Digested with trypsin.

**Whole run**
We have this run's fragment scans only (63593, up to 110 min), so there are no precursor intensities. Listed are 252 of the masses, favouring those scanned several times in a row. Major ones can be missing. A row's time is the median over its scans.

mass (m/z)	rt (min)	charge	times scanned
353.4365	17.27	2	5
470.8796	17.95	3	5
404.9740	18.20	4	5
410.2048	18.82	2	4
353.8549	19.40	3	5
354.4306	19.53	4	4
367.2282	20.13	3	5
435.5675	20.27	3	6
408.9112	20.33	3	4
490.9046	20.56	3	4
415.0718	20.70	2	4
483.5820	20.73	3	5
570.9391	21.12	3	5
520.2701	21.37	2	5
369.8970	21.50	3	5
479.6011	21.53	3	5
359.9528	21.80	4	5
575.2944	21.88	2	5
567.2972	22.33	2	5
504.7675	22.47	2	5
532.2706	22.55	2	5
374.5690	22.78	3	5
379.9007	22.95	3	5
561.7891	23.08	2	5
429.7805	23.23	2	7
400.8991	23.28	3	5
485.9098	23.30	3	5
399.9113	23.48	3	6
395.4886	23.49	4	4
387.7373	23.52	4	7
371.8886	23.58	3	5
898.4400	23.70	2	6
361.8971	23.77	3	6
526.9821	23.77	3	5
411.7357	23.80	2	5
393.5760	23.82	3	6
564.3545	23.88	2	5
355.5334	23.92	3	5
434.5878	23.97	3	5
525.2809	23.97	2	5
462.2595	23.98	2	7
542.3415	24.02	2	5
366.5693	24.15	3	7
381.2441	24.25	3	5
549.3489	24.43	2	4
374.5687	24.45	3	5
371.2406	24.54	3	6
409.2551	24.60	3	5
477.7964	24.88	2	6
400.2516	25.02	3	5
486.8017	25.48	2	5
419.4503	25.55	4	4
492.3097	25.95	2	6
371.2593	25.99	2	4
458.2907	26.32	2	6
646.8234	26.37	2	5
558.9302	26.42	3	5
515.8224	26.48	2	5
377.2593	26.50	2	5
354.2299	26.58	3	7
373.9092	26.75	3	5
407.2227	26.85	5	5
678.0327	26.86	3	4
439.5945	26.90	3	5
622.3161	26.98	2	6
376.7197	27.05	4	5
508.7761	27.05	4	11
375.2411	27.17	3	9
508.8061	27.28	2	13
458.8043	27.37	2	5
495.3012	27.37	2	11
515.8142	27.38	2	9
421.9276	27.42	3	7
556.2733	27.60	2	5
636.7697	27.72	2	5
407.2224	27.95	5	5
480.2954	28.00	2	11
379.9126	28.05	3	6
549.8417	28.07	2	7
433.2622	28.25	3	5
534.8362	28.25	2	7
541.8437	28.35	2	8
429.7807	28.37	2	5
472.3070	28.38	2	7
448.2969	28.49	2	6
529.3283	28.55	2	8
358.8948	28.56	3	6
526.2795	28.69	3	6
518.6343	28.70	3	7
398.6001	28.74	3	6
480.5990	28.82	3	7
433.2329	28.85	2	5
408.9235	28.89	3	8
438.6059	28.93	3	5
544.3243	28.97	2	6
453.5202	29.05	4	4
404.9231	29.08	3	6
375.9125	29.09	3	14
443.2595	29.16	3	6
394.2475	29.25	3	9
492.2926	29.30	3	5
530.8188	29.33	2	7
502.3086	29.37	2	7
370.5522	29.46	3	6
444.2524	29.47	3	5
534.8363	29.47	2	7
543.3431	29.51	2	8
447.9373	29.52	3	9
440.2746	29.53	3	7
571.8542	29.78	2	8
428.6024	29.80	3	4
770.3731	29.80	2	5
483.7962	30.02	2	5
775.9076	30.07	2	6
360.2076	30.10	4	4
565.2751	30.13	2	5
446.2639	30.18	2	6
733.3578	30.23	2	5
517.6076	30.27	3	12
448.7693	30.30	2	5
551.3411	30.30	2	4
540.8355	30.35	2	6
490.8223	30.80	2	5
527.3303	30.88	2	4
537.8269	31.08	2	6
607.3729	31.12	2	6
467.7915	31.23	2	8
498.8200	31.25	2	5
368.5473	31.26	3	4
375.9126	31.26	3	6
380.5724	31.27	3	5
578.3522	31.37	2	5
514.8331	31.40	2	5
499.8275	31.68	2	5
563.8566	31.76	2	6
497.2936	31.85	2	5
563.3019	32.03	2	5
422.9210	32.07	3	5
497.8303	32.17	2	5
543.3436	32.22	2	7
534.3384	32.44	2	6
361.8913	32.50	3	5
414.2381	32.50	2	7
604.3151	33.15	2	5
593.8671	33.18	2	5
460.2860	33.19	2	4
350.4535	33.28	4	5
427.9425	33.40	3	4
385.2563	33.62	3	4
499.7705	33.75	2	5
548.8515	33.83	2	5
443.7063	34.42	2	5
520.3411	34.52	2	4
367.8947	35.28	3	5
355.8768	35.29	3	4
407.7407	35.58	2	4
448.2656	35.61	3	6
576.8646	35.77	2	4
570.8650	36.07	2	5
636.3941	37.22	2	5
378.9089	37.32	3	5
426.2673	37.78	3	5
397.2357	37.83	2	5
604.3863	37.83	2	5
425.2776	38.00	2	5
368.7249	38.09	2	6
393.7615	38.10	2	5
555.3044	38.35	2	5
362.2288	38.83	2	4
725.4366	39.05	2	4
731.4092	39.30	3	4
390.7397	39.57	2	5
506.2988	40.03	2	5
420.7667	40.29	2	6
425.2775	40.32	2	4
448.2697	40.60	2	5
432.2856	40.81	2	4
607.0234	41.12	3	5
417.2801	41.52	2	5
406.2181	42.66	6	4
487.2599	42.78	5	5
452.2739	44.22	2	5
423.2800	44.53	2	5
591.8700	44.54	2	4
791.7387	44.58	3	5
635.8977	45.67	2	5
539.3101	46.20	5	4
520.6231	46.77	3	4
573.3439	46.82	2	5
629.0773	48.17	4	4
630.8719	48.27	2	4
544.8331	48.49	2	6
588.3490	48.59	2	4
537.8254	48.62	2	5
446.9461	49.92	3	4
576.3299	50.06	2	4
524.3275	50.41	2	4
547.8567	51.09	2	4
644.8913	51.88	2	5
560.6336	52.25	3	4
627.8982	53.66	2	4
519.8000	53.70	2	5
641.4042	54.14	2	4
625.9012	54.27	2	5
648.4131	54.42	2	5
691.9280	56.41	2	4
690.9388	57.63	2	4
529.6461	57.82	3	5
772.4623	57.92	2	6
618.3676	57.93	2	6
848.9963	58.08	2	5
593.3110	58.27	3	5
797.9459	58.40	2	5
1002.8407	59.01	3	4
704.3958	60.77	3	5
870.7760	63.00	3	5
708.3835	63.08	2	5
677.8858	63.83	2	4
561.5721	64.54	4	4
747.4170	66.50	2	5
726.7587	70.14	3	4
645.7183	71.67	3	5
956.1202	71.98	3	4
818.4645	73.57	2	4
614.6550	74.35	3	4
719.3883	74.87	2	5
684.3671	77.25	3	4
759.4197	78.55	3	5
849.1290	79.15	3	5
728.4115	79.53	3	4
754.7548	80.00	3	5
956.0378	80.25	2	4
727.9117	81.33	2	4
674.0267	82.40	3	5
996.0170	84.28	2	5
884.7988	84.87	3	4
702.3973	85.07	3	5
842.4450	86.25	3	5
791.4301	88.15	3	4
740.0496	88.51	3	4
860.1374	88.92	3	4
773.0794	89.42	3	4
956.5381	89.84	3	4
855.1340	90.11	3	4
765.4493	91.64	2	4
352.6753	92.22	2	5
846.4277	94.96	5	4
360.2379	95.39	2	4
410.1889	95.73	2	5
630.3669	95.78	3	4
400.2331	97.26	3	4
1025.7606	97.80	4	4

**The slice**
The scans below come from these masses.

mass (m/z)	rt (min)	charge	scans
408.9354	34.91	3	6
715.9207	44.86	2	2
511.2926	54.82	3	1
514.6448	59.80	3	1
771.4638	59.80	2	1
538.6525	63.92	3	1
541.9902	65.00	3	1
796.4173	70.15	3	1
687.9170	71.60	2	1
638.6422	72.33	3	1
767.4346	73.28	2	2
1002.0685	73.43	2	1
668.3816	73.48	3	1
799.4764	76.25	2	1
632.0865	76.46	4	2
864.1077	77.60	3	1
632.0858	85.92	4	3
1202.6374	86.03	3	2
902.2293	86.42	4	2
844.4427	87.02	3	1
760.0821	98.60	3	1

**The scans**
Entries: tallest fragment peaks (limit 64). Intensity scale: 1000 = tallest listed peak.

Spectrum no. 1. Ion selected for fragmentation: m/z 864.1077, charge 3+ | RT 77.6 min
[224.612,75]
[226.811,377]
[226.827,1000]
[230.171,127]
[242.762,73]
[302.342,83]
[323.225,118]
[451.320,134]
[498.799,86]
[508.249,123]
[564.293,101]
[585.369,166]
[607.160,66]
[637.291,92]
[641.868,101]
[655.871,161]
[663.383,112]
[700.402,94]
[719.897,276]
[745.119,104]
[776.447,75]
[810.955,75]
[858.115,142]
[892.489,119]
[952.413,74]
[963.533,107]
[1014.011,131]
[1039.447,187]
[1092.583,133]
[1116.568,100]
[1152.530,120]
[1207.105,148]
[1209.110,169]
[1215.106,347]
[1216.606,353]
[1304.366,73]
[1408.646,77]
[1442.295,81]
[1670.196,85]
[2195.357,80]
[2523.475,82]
Sequences that fit:
* [+304.2071]-GSDK[+304.2071]WQQISWEEAFDR - 99%
Matched peaks:
  719.897 b7(2+)
  1039.447 y8
  655.871 b6(2+)
  1014.011 y13(2+)
  508.249 y4
  1152.530 y9
  564.293 b3
  637.291 y5
  498.799 b4(2+)
  1408.646 y11
  776.447 b8(2+)
  810.955 b9-H2O(2+)
  952.413 y7

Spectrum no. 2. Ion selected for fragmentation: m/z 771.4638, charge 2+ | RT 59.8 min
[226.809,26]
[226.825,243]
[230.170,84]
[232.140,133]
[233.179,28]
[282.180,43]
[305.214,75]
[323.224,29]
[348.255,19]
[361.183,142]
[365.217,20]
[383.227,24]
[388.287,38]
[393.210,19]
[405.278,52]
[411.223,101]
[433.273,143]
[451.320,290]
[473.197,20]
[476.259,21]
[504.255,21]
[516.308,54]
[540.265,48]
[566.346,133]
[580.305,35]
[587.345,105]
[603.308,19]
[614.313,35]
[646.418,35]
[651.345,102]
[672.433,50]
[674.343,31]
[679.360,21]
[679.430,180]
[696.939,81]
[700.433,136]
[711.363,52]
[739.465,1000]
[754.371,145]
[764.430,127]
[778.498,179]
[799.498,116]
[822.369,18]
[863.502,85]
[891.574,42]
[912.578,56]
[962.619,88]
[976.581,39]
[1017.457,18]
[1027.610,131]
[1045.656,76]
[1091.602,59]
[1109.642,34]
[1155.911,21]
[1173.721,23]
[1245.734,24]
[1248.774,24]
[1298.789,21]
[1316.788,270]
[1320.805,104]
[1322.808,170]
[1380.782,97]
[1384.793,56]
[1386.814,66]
Sequences that fit:
* [+304.2071]-QM[+15.9949]AIVLDK[+304.2071] - 99%
Matched peaks:
  739.465 parent-CH4SO(2+)
  451.320 y1
  679.430 y3
  778.498 y4
  433.273 b1
  700.433 b4-CH4SO
  566.346 y2
  1027.610 b7-CH4SO
  764.430 b4
  799.498 b5-CH4SO
  587.345 b3-CH4SO
  651.345 b3
  962.619 y6
  863.502 b5
  1045.656 y7-CH4SO
  305.214 whole tag
  1091.602 b7
  912.578 b6-CH4SO
  516.308 b2-CH4SO
  405.278 a1
  891.574 y5
  976.581 b6
  580.305 b2

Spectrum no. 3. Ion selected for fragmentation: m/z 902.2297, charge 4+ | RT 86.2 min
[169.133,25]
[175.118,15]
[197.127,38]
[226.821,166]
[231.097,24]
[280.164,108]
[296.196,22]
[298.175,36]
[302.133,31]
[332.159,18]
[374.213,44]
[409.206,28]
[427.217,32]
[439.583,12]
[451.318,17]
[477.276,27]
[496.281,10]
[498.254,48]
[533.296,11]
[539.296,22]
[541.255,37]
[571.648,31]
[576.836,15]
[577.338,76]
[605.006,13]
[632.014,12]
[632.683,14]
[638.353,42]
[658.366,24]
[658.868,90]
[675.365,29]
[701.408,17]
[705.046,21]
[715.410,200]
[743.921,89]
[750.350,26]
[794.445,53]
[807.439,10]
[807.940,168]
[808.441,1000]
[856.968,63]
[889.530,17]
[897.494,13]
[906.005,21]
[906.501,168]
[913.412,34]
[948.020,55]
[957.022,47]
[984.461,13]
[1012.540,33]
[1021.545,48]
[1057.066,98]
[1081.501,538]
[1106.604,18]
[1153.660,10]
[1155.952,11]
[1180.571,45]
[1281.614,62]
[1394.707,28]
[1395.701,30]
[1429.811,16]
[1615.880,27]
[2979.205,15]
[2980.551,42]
Sequences that fit:
* [+304.2071]-K[+304.2071]TAEDYLGEPVTEAVITVPAYFNDAQR - 99%
Matched peaks:
  808.441 b9(2+)
  1081.501 y9
  715.410 b7(2+)
  906.501 b11(2+)
  280.164 int PVT-H2O
  1057.066 b14(2+)
  658.868 b6(2+)
  743.921 b8(2+)
  577.338 b5(2+)
  856.968 b10(2+)
  1281.614 y11
  948.020 b12-H2O(2+)
  1021.545 b13(2+)
  498.254 int PVTEA
  957.022 b12(2+)
  1180.571 y10
  374.213 y3
  197.127 int PV
  541.255 y9(2+)
  298.175 int PVT
  913.412 y7
  1012.540 b13-H2O(2+)
  427.217 int EPVT
  302.133 int TAE
  1395.701 y12 isotope
  1394.707 y12
  1615.880 b9
  750.350 y6
  169.133 int PV-CO
  231.097 int TE
  332.159 int PAY
  1106.604 b15(2+)
  1429.811 b7
  175.118 y1
  897.494 b11-H2O(2+)
  1153.660 b5

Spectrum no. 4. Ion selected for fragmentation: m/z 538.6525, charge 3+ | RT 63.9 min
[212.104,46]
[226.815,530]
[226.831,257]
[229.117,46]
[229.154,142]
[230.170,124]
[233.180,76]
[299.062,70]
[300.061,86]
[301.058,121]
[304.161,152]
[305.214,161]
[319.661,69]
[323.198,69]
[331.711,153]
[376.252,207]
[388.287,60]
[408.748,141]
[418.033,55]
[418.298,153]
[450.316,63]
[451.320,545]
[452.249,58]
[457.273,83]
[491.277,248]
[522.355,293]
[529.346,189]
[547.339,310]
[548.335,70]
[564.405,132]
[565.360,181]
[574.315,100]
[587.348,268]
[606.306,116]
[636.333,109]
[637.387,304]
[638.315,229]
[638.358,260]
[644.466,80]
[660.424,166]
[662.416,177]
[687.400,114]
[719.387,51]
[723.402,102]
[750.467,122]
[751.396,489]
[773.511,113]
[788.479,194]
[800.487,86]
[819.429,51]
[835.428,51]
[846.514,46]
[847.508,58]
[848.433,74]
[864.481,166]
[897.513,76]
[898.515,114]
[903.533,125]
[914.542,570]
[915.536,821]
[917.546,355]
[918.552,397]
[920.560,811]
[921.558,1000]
Sequences that fit:
* [+304.2071]-M[+15.9949]GEIIIDAK[+304.2071] - 98%
Matched peaks:
  451.320 y1
  751.396 b4
  637.387 y3
  522.355 y2
  638.315 b3
  864.481 b5
  305.214 whole tag
  750.467 y4
  687.400 b4-CH4SO
  723.402 a4
  574.315 b3-CH4SO
  800.487 b5-CH4SO
  452.249 b1

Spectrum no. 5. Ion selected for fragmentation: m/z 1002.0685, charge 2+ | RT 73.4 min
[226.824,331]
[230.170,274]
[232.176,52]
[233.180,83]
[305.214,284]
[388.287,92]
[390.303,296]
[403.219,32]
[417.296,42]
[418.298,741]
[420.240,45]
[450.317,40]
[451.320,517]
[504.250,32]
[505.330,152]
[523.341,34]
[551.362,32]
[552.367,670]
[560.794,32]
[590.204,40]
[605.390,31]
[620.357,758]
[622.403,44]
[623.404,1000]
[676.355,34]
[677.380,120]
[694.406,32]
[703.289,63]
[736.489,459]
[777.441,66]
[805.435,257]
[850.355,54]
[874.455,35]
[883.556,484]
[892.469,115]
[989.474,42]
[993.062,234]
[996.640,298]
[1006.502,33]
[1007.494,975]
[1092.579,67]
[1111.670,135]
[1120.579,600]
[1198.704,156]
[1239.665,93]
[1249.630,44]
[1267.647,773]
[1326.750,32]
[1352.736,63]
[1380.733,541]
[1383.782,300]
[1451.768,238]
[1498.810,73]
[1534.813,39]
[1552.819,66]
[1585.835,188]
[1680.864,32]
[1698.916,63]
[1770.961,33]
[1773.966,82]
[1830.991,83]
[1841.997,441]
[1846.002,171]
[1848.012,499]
Sequences that fit:
* [+304.2071]-ISDGQSDIFIATK[+304.2071] - 99%
Matched peaks:
  623.404 y3
  1007.494 b7
  1267.647 b9
  620.357 b3
  418.298 b1
  552.367 y2
  1120.579 b8
  1380.733 b10
  451.320 y1
  883.556 y5
  736.489 y4
  1383.782 y10
  996.640 y6
  390.303 a1
  305.214 whole tag
  805.435 b5
  1451.768 b11
  993.062 parent-H2O(2+)
  1585.835 y12
  1198.704 y8
  505.330 b2
  1111.670 y7
  677.380 b4
  892.469 b6
  1498.810 y11
  1092.579 a8
  1552.819 b12
  777.441 a5
  1352.736 a10
  1249.630 b9-H2O
  1534.813 b12-H2O
  874.455 b6-H2O
  1326.750 y9
  605.390 y3-H2O

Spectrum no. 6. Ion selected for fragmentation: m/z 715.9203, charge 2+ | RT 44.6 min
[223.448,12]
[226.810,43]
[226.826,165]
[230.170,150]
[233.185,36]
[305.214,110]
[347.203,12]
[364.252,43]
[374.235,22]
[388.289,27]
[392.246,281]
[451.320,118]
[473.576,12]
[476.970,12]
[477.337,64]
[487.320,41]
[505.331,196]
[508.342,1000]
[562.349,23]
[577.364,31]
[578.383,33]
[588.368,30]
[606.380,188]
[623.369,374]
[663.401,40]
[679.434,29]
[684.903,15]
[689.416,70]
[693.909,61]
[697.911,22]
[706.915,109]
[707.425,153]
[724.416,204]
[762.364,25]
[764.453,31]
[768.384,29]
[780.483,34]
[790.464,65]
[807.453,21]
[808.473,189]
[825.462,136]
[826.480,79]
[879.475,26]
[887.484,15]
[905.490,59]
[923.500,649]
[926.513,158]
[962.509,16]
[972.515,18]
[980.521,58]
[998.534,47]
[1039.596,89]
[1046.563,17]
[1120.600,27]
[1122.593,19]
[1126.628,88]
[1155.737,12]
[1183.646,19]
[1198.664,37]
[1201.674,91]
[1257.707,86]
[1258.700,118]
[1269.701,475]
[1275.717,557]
Sequences that fit:
* [+304.2071]-SLTTDSAK[+304.2071] - 65%
* [+304.2071]-STLTDSAK[+304.2071] - 5%
Two adjacent residues could be the other way round.
Matched peaks (first sequence):
  392.246 b1
  724.416 y4
  505.331 b2
  606.380 b3
  926.513 y6
  707.425 b4
  825.462 y5
  451.320 y1
  305.214 whole tag
  706.915 parent-H2O(2+)
  1039.596 y7
  689.416 b4-H2O
  477.337 a2
  980.521 b7
  364.252 a1
  487.320 b2-H2O
  578.383 a3
  588.368 b3-H2O
  679.434 a4
  807.453 y5-H2O
  962.509 b7-H2O

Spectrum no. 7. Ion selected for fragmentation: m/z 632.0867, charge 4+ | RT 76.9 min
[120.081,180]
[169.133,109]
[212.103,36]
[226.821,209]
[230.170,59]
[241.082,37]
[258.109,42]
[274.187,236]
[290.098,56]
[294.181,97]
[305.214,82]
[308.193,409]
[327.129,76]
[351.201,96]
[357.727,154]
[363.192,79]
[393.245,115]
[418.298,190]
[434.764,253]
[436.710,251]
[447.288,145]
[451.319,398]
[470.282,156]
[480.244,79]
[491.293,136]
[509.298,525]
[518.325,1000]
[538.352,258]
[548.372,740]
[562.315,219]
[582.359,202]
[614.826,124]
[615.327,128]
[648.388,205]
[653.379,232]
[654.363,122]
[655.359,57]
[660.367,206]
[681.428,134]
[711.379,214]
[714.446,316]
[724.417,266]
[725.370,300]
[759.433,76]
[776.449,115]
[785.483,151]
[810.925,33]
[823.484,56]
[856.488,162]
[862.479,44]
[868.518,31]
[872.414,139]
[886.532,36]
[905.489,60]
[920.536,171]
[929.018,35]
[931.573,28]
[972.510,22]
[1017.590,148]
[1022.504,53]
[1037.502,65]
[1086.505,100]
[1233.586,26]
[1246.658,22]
Sequences that fit:
* [+304.2071]-ITEQEAQEM[+15.9949]VDHLVMK[+304.2071] - 99%
Matched peaks:
  451.319 y1
  711.379 y9(2+)
  648.388 b3
  582.359 y2
  418.298 b1
  681.428 y3
  776.449 b4
  305.214 whole tag
  905.489 b5
  810.925 y11(2+)
  931.573 y5
Probably mixed in: [+304.2071]-AAAPVATASSDIFPPVADSK[+304.2071] (4+), giving b2 447.288, b3 518.325, y2 538.352, y3 653.379, b5 714.446, y4 724.417, b6 785.483, y5 823.484, b7 886.532, y6 920.536, y7 1017.590, b11 1246.658

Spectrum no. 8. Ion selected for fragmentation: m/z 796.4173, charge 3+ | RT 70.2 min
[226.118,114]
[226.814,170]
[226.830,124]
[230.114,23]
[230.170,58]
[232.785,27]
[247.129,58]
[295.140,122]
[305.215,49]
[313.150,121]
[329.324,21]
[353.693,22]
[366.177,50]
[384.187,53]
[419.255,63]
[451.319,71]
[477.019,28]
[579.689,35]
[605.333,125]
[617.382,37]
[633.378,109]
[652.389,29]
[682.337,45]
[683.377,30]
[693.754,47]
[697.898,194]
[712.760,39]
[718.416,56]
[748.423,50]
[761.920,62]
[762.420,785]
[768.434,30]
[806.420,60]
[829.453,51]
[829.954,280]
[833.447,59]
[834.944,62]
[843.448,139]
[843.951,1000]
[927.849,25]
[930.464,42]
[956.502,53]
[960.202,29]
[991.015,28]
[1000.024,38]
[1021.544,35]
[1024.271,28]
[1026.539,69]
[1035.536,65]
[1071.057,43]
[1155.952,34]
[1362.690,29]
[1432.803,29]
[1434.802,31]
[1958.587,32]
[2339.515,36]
Sequences that fit:
* [+304.2071]-NWIDK[+304.2071]EEYPQSAAID - 99%
Matched peaks:
  843.951 b8(2+)
  762.420 b7(2+)
  697.898 b6(2+)
  605.333 b2
  295.140 int PQS-H2O
  313.150 int PQS
  226.118 int PQ
  633.378 b5(2+)
  1026.539 b12-H2O(2+)
  1035.536 b12(2+)
  419.255 b1
  834.944 b8-H2O(2+)
  806.420 int DK[+304.2071]EE
  833.447 b4
  247.129 y2
  718.416 b3
  956.502 b10(2+)
  384.187 int PQSA
  305.215 whole tag
  1071.057 b13(2+)
  1000.024 b11(2+)
  991.015 b11-H2O(2+)
  230.114 int SAA

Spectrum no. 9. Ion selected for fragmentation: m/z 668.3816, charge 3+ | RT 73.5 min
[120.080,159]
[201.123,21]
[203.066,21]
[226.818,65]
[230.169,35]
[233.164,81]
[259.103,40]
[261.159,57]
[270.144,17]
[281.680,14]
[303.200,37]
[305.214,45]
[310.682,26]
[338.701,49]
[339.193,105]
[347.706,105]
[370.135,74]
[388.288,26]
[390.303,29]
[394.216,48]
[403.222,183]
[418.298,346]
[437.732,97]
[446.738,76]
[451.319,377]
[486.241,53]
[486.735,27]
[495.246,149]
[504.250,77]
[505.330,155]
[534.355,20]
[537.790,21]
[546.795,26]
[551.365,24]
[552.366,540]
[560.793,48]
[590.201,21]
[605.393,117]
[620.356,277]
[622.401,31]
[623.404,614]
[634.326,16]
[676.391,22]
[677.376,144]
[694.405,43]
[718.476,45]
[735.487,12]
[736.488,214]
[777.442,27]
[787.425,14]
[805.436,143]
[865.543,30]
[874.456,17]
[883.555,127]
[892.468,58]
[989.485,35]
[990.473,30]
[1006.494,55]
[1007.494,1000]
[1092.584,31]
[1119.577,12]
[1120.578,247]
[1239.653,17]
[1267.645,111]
Same neutral mass as scan 5, at another charge and at about the same time. Shared peaks include that scan's b7, b8, b9, y1, y2, y3, y4 and y5.
Sequences that fit:
* [+304.2071]-ISDGQSDIFIATK[+304.2071] - 99%
Matched peaks:
  1007.494 b7
  623.404 y3
  552.366 y2
  451.319 y1
  418.298 b1
  620.356 b3
  1120.578 b8
  736.488 y4
  120.080 F immonium
  505.330 b2
  677.376 b4
  805.436 b5
  883.555 y5
  605.393 y3-H2O
  1267.645 b9
  233.164 int IF-CO
  892.468 b6
  261.159 int IF
  305.214 whole tag
  718.476 y4-H2O
  303.200 y3-H2O(2+)
  989.485 b7-H2O
  1092.584 a8
  865.543 y5-H2O
  990.473 b7-NH3
  390.303 a1
  777.442 a5
  203.066 int SD
  534.355 y2-H2O
  1239.653 a9
  874.456 b6-H2O
  787.425 b5-H2O

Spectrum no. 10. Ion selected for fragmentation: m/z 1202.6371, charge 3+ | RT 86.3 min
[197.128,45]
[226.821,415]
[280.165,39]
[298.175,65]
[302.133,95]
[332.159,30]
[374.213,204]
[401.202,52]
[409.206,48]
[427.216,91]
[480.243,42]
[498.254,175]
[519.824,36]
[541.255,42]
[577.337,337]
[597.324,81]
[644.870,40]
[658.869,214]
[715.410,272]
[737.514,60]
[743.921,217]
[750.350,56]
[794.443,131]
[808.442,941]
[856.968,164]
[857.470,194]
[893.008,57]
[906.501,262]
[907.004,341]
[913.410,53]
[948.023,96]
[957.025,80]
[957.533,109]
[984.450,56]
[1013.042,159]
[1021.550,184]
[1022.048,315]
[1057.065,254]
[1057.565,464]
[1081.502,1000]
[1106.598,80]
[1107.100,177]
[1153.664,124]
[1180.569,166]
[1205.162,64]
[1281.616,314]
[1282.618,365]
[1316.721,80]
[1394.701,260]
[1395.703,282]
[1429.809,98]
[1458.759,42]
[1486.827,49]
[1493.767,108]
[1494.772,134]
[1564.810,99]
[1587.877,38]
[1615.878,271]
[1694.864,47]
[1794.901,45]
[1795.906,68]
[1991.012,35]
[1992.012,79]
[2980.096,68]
Same neutral mass as scan 3, at another charge and at about the same time. Shared peaks include that scan's y3, y6, y7, y9, y9(2+), y10, y11 and y12.
Sequences that fit:
* [+304.2071]-K[+304.2071]TAEDYLGEPVTEAVITVPAYFNDAQR - 99%
Matched peaks:
  1081.502 y9
  808.442 b9(2+)
  1057.565 b14(2+) isotope
  1282.618 y11 isotope
  907.004 b11(2+) isotope
  577.337 b5(2+)
  1022.048 b13(2+) isotope
  1281.616 y11
  1395.703 y12 isotope
  715.410 b7(2+)
  1615.878 b9
  906.501 b11(2+)
  1394.701 y12
  1057.065 b14(2+)
  743.921 b8(2+)
  658.869 b6(2+)
  374.213 y3
  857.470 b10(2+) isotope
  1021.550 b13(2+)
  1107.100 b15(2+) isotope
  498.254 int PVTEA
  1180.569 y10
  856.968 b10(2+)
  1013.042 b13-NH3(2+)
  1494.772 y13 isotope
  1153.664 b5
  957.533 b12(2+) isotope
  1493.767 y13
  1564.810 y14
  1429.809 b7
  948.023 b12-H2O(2+)
  302.133 int TAE
  427.216 int EPVT
  597.324 int PVTEAV
  957.025 b12(2+)
  1106.598 b15(2+)
  1316.721 b6
  1992.012 y18 isotope
  1795.906 y16 isotope
  298.175 int PVT
  1205.162 b17-NH3(2+)
  737.514 b1
  750.350 y6
  984.450 y8
  913.410 y7
  401.202 int VTEA
  1486.827 b8
  1794.901 y16
  197.128 int PV
  541.255 y9(2+)
  280.165 int PVT-H2O
  1587.877 a9
  519.824 b4(2+)
  1991.012 y18
  332.159 int PAY

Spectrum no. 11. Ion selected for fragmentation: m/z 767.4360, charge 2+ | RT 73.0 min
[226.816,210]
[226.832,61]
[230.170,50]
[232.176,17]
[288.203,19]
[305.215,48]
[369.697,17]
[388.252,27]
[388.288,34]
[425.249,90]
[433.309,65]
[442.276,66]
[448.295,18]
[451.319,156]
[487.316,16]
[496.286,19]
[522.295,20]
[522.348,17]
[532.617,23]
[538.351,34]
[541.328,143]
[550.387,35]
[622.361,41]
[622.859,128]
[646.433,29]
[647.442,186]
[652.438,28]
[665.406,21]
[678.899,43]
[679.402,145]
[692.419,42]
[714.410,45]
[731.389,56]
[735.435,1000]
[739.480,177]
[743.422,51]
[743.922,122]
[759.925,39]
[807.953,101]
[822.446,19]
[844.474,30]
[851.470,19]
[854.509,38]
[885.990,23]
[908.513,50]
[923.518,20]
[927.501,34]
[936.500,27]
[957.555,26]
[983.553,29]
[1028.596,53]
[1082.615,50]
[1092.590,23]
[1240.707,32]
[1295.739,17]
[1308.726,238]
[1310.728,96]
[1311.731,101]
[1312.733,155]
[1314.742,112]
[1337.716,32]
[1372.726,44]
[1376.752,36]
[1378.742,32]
Sequences that fit:
* [+304.2071]-M[+15.9949]VEDILAPGLR - 90%
Matched peaks:
  735.435 parent-CH4SO(2+)
  739.480 y7
  425.249 y4-NH3
  442.276 y4
  731.389 b4-CH4SO
  1028.596 b7-CH4SO
  1082.615 y10
  305.215 whole tag
  854.509 y8
  844.474 b5-CH4SO
  983.553 y9
  957.555 b6-CH4SO
  1092.590 b7
  288.203 y2
  496.286 y5-NH3
  487.316 b2-CH4SO

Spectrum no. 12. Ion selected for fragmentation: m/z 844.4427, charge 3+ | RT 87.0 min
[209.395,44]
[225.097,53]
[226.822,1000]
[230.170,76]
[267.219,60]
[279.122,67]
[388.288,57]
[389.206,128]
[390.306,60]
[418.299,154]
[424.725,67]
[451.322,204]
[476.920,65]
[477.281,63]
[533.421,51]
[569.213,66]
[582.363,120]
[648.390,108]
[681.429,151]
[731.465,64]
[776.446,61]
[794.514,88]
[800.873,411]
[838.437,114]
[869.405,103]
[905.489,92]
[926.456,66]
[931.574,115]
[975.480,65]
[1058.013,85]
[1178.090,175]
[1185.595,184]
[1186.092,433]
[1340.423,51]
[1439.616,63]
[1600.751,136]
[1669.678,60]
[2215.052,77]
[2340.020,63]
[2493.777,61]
Against scan 7, this peptide measures about 5.99 Da heavier. Recurring here: that scan's b1, b3, b4, b5, y1, y2, y3 and y5.
Sequences that fit:
* [+304.2071]-ITEQEAQEMVDHLVMK[+304.2071] + a sodium ion in place of a proton (+21.982 Da) (site open) - 90%
Matched peaks:
  451.322 y1
  418.299 b1
  681.429 y3
  1600.751 b11
  582.363 y2
  931.574 y5
  838.437 parent-H2O(3+)
  648.390 b3
  869.405 b12(2+)
  905.489 b5
  794.514 y4
  975.480 b14(2+)
  776.446 b4
  390.306 a1

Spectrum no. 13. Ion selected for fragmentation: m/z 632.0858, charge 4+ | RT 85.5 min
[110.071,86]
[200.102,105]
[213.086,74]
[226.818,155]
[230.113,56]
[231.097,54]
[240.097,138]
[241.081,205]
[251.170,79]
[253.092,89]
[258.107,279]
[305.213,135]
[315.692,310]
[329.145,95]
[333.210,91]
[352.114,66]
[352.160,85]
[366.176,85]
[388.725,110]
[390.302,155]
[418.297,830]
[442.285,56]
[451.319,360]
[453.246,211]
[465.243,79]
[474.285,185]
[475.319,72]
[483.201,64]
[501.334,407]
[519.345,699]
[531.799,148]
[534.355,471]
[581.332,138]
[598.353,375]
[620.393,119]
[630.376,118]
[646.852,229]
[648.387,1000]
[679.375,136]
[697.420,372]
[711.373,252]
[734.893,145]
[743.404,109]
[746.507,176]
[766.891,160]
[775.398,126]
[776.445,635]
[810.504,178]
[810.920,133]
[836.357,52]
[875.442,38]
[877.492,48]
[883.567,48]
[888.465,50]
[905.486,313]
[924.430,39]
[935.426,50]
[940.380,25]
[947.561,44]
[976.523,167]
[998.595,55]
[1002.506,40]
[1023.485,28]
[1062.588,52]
The same precursor as scan 7, but 9 min later. A modification may sit on another residue here, which would move the fragments between the two sites. Recurring here: that scan's b1, b3, b4, b5, y1, y9(2+) and y11(2+).
Sequences that fit:
* [+304.2071]-ITEQEAQEMVDHLVM[+15.9949]K[+304.2071] - 99%
Matched peaks:
  648.387 b3
  418.297 b1
  519.345 b2
  776.445 b4
  534.355 y2-CH4SO
  501.334 b2-H2O
  598.353 y2
  697.420 y3
  451.319 y1
  905.486 b5
  258.107 int EQ
  711.373 y9(2+)
  646.852 y8(2+)
  474.285 y5(2+)
  810.504 y4
  746.507 y4-CH4SO
  976.523 b6
  766.891 y10-NH3(2+)
  390.302 a1
  531.799 y6(2+)
  240.097 int EQ-H2O
  581.332 y7(2+)
  679.375 y9-CH4SO(2+)
  305.213 whole tag
  810.920 y11(2+)
  775.398 y10(2+)
  620.393 a3
  630.376 b3-H2O
  743.404 y10-CH4SO(2+)
  200.102 int AQ
  329.145 int QEA
  253.092 int DH
  110.071 H immonium
  366.176 int DHL
  352.160 int VDH
  465.243 int VDHL
  213.086 int TE-H2O
  483.201 int MVDH
  442.285 y5-CH4SO(2+)
  230.113 int EQ-CO
  998.595 y6-CH4SO
  231.097 int TE
  1062.588 y6
  888.465 b5-NH3
  877.492 a5
  883.567 y5-CH4SO
  947.561 y5
  875.442 y12(2+)

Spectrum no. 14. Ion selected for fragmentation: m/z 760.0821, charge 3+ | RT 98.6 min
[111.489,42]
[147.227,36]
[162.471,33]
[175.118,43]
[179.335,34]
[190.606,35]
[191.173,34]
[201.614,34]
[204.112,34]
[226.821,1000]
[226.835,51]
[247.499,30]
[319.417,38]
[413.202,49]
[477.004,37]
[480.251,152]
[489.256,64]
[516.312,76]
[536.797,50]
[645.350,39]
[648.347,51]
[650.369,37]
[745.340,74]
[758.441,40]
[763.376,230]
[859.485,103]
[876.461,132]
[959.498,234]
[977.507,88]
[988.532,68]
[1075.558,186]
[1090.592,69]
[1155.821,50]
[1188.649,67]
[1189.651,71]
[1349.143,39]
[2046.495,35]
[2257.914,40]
Sequences that fit:
* [+304.2071]-IDDDLTLLSETLEEVLR - 99%
Matched peaks:
  959.498 b6-H2O
  763.376 b4
  1075.558 y9
  876.461 b5
  859.485 y7
  977.507 b6
  516.312 y4
  1189.651 y10 isotope
  1090.592 b7
  988.532 y8
  1188.649 y10
  648.347 b3
  175.118 y1
  758.441 y6
  645.350 y5

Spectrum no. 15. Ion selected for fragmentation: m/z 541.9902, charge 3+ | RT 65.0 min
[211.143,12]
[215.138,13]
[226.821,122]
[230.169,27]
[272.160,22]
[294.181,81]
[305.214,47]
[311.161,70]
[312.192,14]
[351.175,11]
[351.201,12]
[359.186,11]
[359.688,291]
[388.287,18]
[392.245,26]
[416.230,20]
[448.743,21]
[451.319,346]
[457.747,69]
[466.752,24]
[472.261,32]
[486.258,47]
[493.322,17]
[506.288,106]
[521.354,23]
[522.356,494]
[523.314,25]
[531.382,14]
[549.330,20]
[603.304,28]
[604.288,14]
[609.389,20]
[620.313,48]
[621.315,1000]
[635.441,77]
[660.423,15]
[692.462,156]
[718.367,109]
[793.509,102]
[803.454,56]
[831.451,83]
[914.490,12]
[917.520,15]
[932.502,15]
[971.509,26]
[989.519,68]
Sequences that fit:
* [+304.2071]-SNDPLTGLAK[+304.2071] - 99%
Matched peaks:
  621.315 b3
  522.356 y2
  451.319 y1
  692.462 y4
  718.367 b4
  506.288 b2
  793.509 y5
  831.451 b5
  294.181 int PLT-H2O
  635.441 y3
  989.519 b7
  803.454 a5
  305.214 whole tag
  603.304 b3-H2O
  392.245 b1
  971.509 b7-H2O
  272.160 int LTG
  493.322 y7-H2O(2+)
  932.502 b6
  604.288 b3-NH3
  312.192 int PLT
  215.138 int LT
  211.143 int PL
  914.490 b6-H2O

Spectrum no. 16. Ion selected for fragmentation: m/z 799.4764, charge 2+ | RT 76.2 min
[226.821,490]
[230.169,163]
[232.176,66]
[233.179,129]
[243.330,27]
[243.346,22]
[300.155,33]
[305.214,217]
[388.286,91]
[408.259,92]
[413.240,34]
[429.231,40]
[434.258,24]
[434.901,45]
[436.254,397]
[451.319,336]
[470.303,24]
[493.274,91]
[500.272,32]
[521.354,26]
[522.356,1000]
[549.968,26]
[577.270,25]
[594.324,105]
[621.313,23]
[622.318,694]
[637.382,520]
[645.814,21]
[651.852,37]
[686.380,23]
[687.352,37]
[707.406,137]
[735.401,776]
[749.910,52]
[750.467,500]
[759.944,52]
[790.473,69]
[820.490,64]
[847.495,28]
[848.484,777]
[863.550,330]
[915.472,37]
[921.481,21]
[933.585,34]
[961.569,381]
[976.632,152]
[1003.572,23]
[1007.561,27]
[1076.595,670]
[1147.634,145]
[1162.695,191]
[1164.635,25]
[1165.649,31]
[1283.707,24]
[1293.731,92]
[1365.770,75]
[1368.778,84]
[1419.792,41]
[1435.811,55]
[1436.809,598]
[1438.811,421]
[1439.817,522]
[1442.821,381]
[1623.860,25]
Against scan 4, this peptide measures about 16.00 Da lighter. Recurring here: scan 4's y1, y2, y3 and y4. Shifted by that mass: that scan's b1 to 436.254, b3 to 622.318, b4 to 735.401, b5 to 848.484.
Sequences that fit:
* [+304.2071]-MGEIIIDAK[+304.2071] - 99%
Matched peaks:
  522.356 y2
  848.484 b5
  735.401 b4
  622.318 b3
  1076.595 b7
  637.382 y3
  750.467 y4
  436.254 b1
  961.569 b6
  451.319 y1
  863.550 y5
  305.214 whole tag
  1162.695 y8
  976.632 y6
  1147.634 b8
  707.406 a4
  594.324 a3
  408.259 a1
  493.274 b2
  790.473 parent-H2O(2+)
  820.490 a5
  413.240 int GEII
  300.155 int GEI

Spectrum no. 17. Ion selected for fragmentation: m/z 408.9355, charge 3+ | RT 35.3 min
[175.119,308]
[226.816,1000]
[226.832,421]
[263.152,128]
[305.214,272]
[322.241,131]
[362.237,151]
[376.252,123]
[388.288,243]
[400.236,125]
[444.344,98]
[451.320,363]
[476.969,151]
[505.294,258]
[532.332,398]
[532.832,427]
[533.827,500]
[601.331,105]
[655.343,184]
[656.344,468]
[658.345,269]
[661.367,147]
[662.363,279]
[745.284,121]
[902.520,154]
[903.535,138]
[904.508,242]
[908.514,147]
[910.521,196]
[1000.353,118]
Sequences that fit: no confident match

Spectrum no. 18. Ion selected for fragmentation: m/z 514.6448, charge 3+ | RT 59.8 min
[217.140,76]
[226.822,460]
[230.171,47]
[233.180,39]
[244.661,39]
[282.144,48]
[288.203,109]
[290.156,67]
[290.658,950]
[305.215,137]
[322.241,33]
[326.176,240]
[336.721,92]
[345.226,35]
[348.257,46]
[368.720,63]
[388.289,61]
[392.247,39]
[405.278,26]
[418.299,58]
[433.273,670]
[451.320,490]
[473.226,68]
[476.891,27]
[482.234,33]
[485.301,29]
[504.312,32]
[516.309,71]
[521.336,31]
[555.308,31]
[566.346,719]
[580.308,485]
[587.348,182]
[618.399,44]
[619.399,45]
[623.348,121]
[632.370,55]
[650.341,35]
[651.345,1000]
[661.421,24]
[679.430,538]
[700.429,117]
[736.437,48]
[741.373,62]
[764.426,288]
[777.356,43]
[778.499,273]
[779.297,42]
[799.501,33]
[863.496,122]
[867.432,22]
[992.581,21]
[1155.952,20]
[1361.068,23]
Same neutral mass as scan 2, in a different charge state and at about the same time. The peaks in common include that scan's b2, b3, b4, b5, y1, y2, y3 and y4.
Sequences that fit:
* [+304.2071]-QM[+15.9949]AIVLDK[+304.2071] - 99%
Matched peaks:
  651.345 b3
  566.346 y2
  433.273 b1
  679.430 y3
  451.320 y1
  580.308 b2
  764.426 b4
  778.499 y4
  587.348 b3-CH4SO
  305.215 whole tag
  863.496 b5
  623.348 a3
  700.429 b4-CH4SO
  516.309 b2-CH4SO
  736.437 a4
  799.501 b5-CH4SO
  405.278 a1
  661.421 y3-H2O

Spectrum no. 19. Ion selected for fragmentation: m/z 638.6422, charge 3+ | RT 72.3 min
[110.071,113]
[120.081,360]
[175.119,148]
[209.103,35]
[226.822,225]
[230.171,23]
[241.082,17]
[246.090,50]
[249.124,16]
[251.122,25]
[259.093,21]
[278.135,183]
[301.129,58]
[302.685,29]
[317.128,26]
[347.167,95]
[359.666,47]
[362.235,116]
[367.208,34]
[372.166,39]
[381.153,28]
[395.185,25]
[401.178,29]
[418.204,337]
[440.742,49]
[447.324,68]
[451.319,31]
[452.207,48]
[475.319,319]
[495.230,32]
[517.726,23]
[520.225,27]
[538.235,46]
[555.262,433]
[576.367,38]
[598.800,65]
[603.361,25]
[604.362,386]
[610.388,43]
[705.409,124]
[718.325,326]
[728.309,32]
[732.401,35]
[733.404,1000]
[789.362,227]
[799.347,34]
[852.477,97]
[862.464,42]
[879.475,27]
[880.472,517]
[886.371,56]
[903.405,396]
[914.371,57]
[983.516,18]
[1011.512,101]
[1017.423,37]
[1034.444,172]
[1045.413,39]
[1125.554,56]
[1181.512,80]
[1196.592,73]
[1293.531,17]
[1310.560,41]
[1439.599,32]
Sequences that fit:
* [+304.2071]-GLEEFMNAYHAGDR - 99%
Matched peaks:
  733.404 b4
  880.472 b5
  555.262 y5
  903.405 y8
  604.362 b3
  120.081 F immonium
  418.204 y4
  718.325 y6
  475.319 b2
  789.362 y7
  278.135 y5(2+)
  1034.444 y9
  175.119 y1
  705.409 a4
  362.235 b1
  110.071 H immonium
  1011.512 b6
  852.477 a5
  347.167 y3
  1181.512 y10
  1196.592 b8
  447.324 a2
  301.129 int YH
  1125.554 b7
  886.371 y8-NH3
  246.090 int MN
  452.207 y8(2+)
  359.666 y6(2+)
  538.235 y5-NH3
  862.464 b5-H2O
  1310.560 y11
  372.166 int AYH
  576.367 a3
  1017.423 y9-NH3
  209.103 int HA
  1439.599 y12
  401.178 y4-NH3
  381.153 int HAGD
  317.128 int MNA
  395.185 y7(2+)
  517.726 y9(2+)
  259.093 int EE
  983.516 a6
  241.082 int EE-H2O
  1293.531 y11-NH3

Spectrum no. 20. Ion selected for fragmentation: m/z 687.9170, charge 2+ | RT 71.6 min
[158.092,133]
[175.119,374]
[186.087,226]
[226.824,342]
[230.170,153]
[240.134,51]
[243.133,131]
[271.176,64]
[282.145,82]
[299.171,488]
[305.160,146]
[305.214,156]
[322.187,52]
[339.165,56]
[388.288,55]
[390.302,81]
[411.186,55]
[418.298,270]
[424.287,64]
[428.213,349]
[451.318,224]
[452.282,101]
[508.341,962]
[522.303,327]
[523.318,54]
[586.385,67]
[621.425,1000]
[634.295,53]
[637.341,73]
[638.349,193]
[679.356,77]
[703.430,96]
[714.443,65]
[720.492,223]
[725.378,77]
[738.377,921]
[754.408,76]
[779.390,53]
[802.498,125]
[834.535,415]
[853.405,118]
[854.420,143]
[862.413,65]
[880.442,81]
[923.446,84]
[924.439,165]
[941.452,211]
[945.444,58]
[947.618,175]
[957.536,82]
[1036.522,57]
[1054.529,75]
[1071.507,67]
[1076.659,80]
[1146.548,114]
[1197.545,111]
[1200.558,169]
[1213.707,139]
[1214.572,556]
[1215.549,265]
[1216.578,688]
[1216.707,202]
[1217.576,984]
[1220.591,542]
Sequences that fit:
* [+304.2071]-LGVEVIAVDR - 90%
Matched peaks:
  175.119 y1
  418.298 b1
  305.214 whole tag
  158.092 y1-NH3
  802.498 b5
  703.430 b4
  957.536 y9
  390.302 a1
Probably mixed in: [+304.2071]-FADSESLFR (2+), giving y2 322.187, y4 522.303, b2 523.318, b3 638.349, b4 725.378, y6 738.377, y7 853.405, b5 854.420, y8 924.439, b6 941.452, b7 1054.529

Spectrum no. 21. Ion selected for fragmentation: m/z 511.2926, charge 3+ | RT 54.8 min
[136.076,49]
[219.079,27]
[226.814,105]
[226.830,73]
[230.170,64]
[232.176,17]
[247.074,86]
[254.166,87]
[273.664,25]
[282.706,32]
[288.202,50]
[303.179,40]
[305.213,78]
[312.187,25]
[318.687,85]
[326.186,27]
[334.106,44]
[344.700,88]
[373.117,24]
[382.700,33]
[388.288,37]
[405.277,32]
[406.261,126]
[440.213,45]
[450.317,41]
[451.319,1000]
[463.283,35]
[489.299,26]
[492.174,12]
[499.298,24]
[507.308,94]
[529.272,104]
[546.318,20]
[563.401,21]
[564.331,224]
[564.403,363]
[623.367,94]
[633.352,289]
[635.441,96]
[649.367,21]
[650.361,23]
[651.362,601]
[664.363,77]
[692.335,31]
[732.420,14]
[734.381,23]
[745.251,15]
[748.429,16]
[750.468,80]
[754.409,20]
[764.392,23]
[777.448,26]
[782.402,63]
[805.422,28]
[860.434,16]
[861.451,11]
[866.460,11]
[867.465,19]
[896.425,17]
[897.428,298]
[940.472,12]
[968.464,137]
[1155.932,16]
Sequences that fit:
* [+304.2071]-TTGSMDALK[+304.2071] - 99%
Matched peaks:
  451.319 y1
  651.362 b4
  564.403 y2
  897.428 b6
  633.352 b4-H2O
  564.331 b3
  968.464 b7
  406.261 b1
  635.441 y3
  507.308 b2
  623.367 a4
  247.074 int MD
  750.468 y4
  305.213 whole tag
  782.402 b5
  334.106 int SMD
  282.706 y2(2+)
  219.079 int SM
  489.299 b2-H2O
  764.392 b5-H2O
  546.318 b3-H2O
  754.409 a5
  940.472 a7

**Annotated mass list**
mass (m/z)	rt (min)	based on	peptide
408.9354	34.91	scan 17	unknown
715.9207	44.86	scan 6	[+304.2071]-SLTTDSAK[+304.2071] (uncertain)
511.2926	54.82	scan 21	[+304.2071]-TTGSMDALK[+304.2071]
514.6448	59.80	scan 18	[+304.2071]-QM[+15.9949]AIVLDK[+304.2071]
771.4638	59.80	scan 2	[+304.2071]-QM[+15.9949]AIVLDK[+304.2071]
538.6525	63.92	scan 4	[+304.2071]-M[+15.9949]GEIIIDAK[+304.2071]
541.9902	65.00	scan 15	[+304.2071]-SNDPLTGLAK[+304.2071]
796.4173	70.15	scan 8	[+304.2071]-NWIDK[+304.2071]EEYPQSAAID
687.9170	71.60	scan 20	[+304.2071]-LGVEVIAVDR
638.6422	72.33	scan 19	[+304.2071]-GLEEFMNAYHAGDR
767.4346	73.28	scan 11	[+304.2071]-M[+15.9949]VEDILAPGLR
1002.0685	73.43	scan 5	[+304.2071]-ISDGQSDIFIATK[+304.2071]
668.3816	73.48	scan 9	[+304.2071]-ISDGQSDIFIATK[+304.2071]
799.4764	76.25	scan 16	[+304.2071]-MGEIIIDAK[+304.2071]
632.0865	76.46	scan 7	[+304.2071]-ITEQEAQEM[+15.9949]VDHLVMK[+304.2071]
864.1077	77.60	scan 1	[+304.2071]-GSDK[+304.2071]WQQISWEEAFDR
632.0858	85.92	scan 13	[+304.2071]-ITEQEAQEMVDHLVM[+15.9949]K[+304.2071]
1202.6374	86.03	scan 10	[+304.2071]-K[+304.2071]TAEDYLGEPVTEAVITVPAYFNDAQR
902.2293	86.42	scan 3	[+304.2071]-K[+304.2071]TAEDYLGEPVTEAVITVPAYFNDAQR
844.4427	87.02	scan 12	[+304.2071]-ITEQEAQEMVDHLVMK[+304.2071] with a sodium ion in place of a proton (+21.982 Da); the site is not settled
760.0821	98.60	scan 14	[+304.2071]-IDDDLTLLSETLEEVLR